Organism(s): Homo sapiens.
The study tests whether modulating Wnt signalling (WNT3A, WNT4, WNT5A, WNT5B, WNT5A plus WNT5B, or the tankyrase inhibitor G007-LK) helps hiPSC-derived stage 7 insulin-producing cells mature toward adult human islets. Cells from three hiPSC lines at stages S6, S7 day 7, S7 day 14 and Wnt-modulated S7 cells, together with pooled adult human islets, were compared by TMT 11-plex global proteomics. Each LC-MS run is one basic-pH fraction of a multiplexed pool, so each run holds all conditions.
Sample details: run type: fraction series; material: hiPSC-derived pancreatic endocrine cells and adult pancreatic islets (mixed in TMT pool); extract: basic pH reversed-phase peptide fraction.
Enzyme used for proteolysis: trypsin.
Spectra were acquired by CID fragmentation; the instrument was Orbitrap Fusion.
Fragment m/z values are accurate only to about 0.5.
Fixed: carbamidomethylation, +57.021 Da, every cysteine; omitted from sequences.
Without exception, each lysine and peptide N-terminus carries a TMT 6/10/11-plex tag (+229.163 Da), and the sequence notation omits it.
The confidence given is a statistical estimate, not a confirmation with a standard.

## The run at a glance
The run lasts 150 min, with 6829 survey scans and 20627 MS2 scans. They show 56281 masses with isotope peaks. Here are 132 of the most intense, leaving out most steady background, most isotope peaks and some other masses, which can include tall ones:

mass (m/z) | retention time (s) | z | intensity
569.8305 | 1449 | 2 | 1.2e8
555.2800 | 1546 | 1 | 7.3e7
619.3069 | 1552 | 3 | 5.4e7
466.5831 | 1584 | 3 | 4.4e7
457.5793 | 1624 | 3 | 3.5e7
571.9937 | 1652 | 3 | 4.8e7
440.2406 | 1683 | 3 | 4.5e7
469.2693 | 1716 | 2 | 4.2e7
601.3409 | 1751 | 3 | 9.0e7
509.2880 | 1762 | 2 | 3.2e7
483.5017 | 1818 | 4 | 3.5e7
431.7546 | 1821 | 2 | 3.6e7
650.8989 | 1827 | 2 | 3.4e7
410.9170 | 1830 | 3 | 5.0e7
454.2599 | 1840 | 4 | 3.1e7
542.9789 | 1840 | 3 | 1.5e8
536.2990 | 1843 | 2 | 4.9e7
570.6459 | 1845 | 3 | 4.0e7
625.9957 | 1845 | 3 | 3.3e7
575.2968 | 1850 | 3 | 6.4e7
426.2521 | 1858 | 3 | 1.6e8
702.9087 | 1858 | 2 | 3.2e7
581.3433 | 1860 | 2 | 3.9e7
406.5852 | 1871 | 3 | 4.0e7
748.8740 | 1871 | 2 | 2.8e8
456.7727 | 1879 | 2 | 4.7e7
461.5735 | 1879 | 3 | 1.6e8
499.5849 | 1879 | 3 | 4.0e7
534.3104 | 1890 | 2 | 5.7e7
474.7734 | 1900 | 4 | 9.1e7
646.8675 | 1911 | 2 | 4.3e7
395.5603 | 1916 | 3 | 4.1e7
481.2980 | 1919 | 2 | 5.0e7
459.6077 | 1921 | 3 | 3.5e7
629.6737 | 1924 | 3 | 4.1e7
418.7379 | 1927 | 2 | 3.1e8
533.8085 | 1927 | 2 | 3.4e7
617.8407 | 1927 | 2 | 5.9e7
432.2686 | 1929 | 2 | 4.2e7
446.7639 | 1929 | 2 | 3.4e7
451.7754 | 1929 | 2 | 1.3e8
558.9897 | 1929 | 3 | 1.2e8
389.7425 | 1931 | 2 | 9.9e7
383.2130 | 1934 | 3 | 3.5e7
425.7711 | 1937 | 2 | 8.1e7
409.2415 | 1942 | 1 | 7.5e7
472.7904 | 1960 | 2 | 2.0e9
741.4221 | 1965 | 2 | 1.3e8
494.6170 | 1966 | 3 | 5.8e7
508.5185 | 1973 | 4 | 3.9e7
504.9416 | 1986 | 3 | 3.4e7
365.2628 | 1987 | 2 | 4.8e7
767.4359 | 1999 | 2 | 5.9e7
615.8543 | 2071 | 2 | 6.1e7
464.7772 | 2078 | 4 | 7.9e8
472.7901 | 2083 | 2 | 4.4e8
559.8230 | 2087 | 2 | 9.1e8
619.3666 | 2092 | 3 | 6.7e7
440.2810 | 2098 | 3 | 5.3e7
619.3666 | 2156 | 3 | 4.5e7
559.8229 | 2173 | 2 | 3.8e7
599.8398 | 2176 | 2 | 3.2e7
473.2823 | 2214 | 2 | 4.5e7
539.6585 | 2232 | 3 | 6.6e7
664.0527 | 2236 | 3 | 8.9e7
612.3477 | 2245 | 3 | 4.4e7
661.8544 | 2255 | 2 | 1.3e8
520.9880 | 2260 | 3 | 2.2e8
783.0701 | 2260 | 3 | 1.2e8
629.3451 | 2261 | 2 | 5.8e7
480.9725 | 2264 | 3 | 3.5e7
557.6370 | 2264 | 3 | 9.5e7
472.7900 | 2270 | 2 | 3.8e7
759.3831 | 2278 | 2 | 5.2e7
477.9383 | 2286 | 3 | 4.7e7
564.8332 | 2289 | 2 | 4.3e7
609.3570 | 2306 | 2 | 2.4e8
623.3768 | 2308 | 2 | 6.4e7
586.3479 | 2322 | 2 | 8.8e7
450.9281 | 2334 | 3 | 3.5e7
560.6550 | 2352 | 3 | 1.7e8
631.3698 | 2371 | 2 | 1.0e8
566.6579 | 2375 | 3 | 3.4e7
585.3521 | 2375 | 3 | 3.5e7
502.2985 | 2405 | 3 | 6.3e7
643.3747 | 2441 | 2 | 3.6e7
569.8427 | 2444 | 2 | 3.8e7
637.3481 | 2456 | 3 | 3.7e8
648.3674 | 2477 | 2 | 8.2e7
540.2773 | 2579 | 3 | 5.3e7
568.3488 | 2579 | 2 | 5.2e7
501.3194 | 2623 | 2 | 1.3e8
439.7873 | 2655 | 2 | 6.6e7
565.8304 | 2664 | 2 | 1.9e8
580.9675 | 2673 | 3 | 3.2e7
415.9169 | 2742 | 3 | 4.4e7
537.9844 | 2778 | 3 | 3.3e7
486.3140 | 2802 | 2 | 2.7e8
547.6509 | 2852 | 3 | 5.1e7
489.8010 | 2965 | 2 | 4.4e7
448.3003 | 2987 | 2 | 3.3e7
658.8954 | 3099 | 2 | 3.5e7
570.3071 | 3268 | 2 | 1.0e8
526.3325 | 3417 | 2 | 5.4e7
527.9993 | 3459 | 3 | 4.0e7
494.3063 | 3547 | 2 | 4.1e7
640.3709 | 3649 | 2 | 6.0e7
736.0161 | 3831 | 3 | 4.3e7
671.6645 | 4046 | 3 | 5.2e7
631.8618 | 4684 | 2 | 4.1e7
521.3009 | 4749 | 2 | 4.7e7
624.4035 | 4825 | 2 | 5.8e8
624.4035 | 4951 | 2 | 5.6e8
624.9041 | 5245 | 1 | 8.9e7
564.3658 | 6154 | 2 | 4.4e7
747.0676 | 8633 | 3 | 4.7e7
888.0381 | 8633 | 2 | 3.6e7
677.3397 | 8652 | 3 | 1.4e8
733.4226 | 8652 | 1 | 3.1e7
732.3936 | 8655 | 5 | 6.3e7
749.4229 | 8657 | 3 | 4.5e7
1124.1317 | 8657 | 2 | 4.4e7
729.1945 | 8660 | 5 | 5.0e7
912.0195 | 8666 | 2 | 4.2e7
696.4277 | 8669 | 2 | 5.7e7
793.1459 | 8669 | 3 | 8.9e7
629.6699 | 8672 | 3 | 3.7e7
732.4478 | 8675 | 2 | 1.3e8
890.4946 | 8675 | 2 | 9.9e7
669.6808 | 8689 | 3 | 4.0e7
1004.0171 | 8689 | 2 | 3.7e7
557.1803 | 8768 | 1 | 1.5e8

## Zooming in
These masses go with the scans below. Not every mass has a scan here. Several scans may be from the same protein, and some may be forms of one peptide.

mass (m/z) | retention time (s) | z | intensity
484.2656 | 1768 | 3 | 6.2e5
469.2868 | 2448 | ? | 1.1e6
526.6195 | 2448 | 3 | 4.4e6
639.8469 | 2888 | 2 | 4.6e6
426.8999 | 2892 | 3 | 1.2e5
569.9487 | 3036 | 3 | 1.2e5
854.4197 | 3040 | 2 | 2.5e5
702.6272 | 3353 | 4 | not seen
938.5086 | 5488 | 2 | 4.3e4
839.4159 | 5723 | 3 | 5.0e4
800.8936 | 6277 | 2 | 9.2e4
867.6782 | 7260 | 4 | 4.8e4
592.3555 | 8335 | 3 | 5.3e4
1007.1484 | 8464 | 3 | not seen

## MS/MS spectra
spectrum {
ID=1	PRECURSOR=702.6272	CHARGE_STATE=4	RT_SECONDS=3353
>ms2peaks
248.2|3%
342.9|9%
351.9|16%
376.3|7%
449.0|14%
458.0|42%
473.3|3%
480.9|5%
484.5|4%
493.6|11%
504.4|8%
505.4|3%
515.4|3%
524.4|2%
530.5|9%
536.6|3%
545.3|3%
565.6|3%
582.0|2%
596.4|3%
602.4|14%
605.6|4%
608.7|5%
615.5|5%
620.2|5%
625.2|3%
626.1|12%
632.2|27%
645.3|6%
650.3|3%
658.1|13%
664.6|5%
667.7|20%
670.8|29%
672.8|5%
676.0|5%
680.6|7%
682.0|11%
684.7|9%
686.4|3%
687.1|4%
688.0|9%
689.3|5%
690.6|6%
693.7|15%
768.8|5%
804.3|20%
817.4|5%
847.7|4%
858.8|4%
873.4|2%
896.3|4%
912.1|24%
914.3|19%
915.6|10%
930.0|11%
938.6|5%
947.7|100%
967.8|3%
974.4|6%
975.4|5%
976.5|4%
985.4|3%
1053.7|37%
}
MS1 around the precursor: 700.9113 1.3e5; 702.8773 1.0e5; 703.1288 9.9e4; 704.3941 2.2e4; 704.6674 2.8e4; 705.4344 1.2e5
Peak labels: 351.9: y4++; 817.4: y5; 914.3: y6; 458.0: y6++; 985.4: y7; 967.8: y14++; 658.1: b4; 873.4: b6; 625.2: b10++; 804.3: b11++; 912.1: b13++; 947.7: b14++; 1053.7: b16++; 896.3: y6-H2O
Suggested sequence: SEVLSQSSDSKSEAPDPTQK - very high, 99%

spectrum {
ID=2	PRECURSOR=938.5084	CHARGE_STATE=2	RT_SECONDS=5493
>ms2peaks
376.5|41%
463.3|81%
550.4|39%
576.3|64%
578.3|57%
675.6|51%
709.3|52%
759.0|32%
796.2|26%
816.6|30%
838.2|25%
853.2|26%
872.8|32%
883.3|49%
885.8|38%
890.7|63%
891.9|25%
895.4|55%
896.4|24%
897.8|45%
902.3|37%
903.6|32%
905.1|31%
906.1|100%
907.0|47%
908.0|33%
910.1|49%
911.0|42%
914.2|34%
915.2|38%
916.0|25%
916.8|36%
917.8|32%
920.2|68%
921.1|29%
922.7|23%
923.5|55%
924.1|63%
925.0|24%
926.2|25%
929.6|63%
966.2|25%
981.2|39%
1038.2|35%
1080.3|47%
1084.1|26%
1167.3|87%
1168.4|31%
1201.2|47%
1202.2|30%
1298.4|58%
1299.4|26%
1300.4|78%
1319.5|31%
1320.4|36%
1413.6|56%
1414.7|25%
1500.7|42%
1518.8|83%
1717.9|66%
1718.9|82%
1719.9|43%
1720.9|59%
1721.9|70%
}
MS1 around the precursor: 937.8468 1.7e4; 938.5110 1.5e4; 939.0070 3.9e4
Peak labels: 463.3: y2; 576.3: y3; 838.2: y5; 895.4: y6; 966.2: y7; 1080.3: y9; 1167.3: y10; 1298.4: y11; 1518.8: y13; 578.3: b3; 709.3: b4; 796.2: b5; 853.2: b6; 910.1: b7; 981.2: b8; 1038.2: b9; 1201.2: b10; 1300.4: b11; 1413.6: b12; 1500.7: b13; 929.6: prec-H2O++; 896.4: y6 M+1; 1168.4: y10 M+1; 1202.2: b10 M+1; 1299.4: y11 M+1; 1414.7: b12 M+1
Suggested sequence: QGYMSGGAGYVLSK - very high, 99%

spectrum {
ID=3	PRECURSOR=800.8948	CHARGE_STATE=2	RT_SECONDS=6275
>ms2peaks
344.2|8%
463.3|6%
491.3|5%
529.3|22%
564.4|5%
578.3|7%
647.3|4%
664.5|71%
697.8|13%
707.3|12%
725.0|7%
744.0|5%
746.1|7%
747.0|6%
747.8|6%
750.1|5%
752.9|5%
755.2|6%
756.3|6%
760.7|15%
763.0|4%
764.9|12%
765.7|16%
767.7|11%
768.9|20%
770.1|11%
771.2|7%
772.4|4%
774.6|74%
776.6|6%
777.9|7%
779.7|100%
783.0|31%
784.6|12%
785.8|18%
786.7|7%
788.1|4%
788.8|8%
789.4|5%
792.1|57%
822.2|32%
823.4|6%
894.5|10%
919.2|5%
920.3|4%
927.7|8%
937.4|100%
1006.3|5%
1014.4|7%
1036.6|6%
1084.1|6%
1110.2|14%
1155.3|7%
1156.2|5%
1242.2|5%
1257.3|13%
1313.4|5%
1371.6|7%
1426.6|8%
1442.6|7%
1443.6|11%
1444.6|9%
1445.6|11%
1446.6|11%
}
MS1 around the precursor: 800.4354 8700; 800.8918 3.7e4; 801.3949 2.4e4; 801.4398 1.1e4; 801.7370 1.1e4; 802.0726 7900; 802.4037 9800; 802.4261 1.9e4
Peak labels: 664.5: y6; 779.7: y7; 894.5: y8; 1257.3: y11; 344.2: b1; 491.3: b2; 578.3: b3; 707.3: b4; 822.2: b5; 937.4: b6; 1313.4: b10; 1426.6: b11; 647.3: y6-NH3; 919.2: b6-H2O; 463.3: a2; 792.1: prec-H2O++
Suggested sequence: NFSEDDFASALR - very high, 99%

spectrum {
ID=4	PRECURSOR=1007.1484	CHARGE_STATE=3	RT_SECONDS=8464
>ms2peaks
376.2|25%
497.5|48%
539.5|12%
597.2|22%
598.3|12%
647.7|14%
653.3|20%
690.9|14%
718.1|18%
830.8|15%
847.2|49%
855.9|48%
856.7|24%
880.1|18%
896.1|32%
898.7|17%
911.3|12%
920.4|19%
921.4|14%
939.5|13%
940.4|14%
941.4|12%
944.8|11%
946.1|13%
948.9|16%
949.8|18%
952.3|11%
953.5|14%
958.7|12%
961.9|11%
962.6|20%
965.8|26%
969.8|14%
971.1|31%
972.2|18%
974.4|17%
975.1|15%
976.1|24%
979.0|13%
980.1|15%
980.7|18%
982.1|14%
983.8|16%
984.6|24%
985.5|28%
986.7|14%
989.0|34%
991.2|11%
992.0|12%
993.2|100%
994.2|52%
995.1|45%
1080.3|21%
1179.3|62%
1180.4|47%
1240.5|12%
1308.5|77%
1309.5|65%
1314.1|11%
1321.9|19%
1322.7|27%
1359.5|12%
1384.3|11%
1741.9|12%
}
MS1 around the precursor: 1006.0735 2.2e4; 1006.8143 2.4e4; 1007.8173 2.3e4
Peak labels: 376.2: y1; 653.3: y3; 993.2: y6; 497.5: y6++; 690.9: y10++; 962.6: y14++; 597.2: b3; 949.8: b15++; 1322.7: b21++; 953.5: y14-H2O++; 896.1: y5 or b6; 994.2: y6 M+1
Suggested sequence: GFYPSDISVEWESN(+0.98)GQPENNYK - moderate, 65% or GFYPSDISVEWESNGQPEN(+0.98)NYK - very low, 15%
The doubt is over which residue is modified.

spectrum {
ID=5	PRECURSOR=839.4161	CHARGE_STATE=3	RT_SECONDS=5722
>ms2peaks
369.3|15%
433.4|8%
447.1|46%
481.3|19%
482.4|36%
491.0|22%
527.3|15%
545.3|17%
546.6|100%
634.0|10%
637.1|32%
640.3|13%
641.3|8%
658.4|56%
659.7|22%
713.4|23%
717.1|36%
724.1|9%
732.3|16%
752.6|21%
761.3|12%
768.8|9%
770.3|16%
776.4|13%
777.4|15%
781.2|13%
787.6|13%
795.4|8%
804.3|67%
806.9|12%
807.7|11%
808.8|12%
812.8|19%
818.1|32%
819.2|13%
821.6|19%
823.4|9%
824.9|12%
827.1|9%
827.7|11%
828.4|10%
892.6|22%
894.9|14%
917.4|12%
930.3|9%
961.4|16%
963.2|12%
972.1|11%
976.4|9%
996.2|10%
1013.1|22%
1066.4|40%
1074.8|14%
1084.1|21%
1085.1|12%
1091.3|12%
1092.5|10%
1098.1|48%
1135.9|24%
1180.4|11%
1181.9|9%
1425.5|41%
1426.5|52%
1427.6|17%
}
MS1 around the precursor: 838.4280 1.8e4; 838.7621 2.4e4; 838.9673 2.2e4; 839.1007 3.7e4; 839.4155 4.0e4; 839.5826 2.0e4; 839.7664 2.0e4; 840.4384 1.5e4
Peak labels: 827.1: y6; 1425.5: y12; 713.4: y12++; 777.4: y13++; 812.8: y14++; 930.3: y16++; 545.3: b3; 658.4: b4; 892.6: b6; 447.1: b6++; 482.4: b7++; 546.6: b8++; 659.7: b10++; 717.1: b11++; 752.6: b12++; 781.2: b13++; 976.4: b16++; 1066.4: y9-H2O; 527.3: b3-H2O; 640.3: b4-H2O
Suggested sequence: TLTLPHAQPEDAGEYVCETR - very high, 99%

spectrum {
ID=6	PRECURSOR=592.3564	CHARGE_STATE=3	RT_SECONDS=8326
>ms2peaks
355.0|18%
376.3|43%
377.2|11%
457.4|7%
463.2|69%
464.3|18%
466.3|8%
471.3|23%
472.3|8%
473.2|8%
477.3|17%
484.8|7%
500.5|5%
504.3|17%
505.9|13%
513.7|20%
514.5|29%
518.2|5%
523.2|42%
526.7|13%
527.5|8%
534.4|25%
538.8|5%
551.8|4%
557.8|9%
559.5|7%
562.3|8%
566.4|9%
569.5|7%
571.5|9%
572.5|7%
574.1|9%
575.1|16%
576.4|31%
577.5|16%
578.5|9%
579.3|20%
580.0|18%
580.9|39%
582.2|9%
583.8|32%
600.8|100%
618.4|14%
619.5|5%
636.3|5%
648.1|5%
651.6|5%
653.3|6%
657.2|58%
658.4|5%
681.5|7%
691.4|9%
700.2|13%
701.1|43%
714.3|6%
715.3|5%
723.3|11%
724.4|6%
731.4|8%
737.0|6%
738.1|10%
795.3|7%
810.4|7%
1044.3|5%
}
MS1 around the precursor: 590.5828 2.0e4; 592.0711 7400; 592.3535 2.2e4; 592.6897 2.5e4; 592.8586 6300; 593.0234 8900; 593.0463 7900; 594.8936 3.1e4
Peak labels: 376.3: y1; 463.2: y2; 576.4: y3; 723.3: y4; 471.3: b2; 681.5: b4; 526.7: b7++; 600.8: b8++; 657.2: b9++; 559.5: y3-NH3; 691.4: b10-H2O++; 377.2: y1 M+1; 464.3: y2 M+1; 472.3: b2 M+1; 577.5: y3 M+1; 724.4: y4 M+1
Suggested sequence: QIPLNEQFLSK - very high, 98%

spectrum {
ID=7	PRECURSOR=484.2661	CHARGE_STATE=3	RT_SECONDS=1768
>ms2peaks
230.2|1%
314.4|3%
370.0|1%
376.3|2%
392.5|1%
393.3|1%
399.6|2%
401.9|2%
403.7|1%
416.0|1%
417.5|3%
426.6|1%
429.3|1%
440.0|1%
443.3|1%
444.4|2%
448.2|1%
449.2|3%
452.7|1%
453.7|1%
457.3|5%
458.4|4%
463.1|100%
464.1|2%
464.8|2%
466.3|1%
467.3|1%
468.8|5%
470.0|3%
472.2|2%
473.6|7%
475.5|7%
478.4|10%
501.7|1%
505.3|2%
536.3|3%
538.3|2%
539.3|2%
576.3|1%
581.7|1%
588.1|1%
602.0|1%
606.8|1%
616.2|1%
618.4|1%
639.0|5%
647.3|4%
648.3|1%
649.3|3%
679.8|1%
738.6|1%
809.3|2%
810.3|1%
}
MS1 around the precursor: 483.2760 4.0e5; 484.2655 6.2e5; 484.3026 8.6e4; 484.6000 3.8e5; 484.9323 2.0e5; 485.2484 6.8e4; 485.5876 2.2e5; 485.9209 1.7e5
Peak labels: 449.2: y3; 536.3: y4; 649.3: y5; 457.3: b2; 401.9: b5++; 639.0: b9++; 478.4: prec-H2O+++
Suggested sequence: RAVVM(+15.99)ISCNR - very high, 99%

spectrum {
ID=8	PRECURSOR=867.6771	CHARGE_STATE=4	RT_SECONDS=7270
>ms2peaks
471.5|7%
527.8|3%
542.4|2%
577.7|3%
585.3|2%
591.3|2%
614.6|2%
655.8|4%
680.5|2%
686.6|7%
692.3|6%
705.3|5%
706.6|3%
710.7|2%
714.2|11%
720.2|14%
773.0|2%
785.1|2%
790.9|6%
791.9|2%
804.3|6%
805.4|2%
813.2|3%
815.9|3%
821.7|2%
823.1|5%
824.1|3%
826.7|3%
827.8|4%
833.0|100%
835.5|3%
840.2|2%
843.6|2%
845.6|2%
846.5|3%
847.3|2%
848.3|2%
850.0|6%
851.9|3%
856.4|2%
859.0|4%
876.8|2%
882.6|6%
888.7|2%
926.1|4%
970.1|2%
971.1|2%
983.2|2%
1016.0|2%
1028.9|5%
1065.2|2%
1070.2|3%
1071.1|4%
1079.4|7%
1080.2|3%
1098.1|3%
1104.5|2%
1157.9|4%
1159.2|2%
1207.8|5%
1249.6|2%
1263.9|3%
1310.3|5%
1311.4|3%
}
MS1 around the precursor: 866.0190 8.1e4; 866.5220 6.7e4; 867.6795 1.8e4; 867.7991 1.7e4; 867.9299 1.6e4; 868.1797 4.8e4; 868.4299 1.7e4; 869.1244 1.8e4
Peak labels: 591.3: y5; 692.3: y6; 705.3: b4; 804.3: b5; 720.2: b15+++; 833.0: b18+++; 714.2: b15-H2O+++; 805.4: b5 M+1
Suggested sequence: SQEMVHLVNKESSETPDQFMTADETR - very high, 99%

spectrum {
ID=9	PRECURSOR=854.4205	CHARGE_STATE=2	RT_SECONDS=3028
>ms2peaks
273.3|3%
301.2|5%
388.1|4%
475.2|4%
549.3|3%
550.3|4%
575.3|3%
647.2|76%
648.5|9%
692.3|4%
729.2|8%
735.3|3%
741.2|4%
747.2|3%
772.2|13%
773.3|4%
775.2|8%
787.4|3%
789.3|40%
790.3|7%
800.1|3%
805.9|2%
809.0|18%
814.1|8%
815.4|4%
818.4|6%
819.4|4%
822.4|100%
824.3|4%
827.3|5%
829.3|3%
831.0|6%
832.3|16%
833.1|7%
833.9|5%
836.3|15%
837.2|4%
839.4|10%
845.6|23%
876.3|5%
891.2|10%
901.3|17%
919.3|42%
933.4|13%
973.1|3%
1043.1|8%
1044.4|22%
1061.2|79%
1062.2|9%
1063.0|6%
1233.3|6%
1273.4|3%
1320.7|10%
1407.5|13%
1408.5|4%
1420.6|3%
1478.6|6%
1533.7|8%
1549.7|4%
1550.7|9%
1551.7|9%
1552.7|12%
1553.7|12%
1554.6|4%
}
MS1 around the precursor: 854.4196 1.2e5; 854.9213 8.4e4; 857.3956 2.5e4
Peak labels: 692.3: y5; 789.3: y6; 876.3: y7; 933.4: y8; 1061.2: y9; 1407.5: y13; 301.2: b1; 388.1: b2; 475.2: b3; 647.2: b5; 775.2: b6; 832.3: b7; 919.3: b8; 1273.4: b11; 1420.6: b12; 1533.7: b13; 1044.4: y9-NH3; 901.3: b8-H2O; 747.2: a6; 845.6: prec-H2O++; 790.3: y6 M+1; 833.1: b7 M+1; 1062.2: y9 M+1; 1408.5: y13 M+1
Suggested sequence: ASSGDQGSPPCFLR - very high, 99%

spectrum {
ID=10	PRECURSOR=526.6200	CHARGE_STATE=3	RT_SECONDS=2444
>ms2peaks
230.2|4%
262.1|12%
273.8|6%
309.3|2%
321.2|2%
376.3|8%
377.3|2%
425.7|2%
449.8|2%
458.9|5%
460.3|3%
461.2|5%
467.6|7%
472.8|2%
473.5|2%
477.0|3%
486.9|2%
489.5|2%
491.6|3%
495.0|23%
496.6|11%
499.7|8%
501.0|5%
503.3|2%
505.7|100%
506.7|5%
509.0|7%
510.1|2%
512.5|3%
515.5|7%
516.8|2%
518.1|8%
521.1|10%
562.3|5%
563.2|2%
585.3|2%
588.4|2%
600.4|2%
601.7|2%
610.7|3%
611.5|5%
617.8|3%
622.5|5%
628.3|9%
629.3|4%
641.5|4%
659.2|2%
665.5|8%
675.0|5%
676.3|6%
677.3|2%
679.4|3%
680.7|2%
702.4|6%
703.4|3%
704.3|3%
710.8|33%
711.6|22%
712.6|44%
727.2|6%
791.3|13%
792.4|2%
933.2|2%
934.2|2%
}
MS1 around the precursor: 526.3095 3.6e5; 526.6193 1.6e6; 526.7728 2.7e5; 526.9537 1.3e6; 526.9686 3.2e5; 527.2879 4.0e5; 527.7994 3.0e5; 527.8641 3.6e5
Peak labels: 376.3: y1; 562.3: y2; 676.3: y3; 628.3: b3-NH3; 518.1: a2; 377.3: y1 M+1; 563.2: y2 M+1; 629.3: b3-NH3 M+1; 677.3: y3 M+1
Suggested sequence: CRVPCNWK - high, 90%

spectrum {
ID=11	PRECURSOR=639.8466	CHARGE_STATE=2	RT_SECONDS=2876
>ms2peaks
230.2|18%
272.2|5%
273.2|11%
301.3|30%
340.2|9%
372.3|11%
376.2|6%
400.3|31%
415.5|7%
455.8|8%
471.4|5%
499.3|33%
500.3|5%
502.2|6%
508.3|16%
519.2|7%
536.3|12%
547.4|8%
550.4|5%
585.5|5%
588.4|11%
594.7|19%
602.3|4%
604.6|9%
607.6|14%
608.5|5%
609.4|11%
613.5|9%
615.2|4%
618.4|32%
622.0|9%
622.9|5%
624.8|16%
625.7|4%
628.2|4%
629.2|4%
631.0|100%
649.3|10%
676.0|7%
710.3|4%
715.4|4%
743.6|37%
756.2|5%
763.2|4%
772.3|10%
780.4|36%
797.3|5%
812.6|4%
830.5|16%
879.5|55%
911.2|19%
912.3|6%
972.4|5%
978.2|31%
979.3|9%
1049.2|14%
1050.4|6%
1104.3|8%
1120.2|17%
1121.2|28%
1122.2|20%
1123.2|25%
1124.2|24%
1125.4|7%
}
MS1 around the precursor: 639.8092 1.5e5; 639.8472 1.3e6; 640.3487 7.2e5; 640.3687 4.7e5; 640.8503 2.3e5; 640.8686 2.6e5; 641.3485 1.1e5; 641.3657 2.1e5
Peak labels: 536.3: y4; 649.3: y5; 780.4: y6; 879.5: y7; 301.3: b1; 400.3: b2; 499.3: b3; 743.6: b5; 830.5: b6; 272.2: y2-NH3; 519.2: y4-NH3; 812.6: b6-H2O; 273.2: a1; 372.3: a2; 471.4: a3; 631.0: prec-H2O++; 500.3: b3 M+1
Suggested sequence: AVVMISCNR - very high, 99%

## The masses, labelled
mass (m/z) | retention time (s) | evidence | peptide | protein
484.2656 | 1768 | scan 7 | RAVVM(+15.99)ISCNR | M6PR
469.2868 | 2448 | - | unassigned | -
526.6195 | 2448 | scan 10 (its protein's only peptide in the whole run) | CRVPCNWK | MDK (rests on one peptide)
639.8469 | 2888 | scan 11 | AVVMISCNR | M6PR
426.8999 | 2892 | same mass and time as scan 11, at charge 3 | AVVMISCNR | M6PR
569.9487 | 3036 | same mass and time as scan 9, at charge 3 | ASSGDQGSPPCFLR | OBSL1
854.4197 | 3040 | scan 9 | ASSGDQGSPPCFLR | OBSL1
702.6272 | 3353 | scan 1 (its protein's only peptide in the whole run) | SEVLSQSSDSKSEAPDPTQK | MAP4K4 (or a close relative) (rests on one peptide)
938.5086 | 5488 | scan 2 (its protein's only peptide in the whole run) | QGYMSGGAGYVLSK | C1GALT1 (rests on one peptide)
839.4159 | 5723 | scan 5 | TLTLPHAQPEDAGEYVCETR | OBSL1
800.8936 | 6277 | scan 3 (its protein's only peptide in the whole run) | NFSEDDFASALR | TTC14 (rests on one peptide)
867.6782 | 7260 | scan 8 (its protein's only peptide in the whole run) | SQEMVHLVNKESSETPDQFMTADETR | CD44 (rests on one peptide)
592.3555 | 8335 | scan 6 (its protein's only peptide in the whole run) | QIPLNEQFLSK | AOX1 (rests on one peptide)
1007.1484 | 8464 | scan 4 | GFYPSDISVEWESN(+0.98)GQPENNYK (uncertain) | IGHG2, if the peptide is right

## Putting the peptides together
- Scans 5 and 9: 2 peptides of Obscurin-like protein 1 (OBSL1, O75147). These scans cover residues 3-16 and 1137-1156 of its 1896 residues.
- Scans 7 and 11: 2 peptides of Cation-dependent mannose-6-phosphate receptor (M6PR, P20645). These scans cover residues 138-147 of its 277 residues.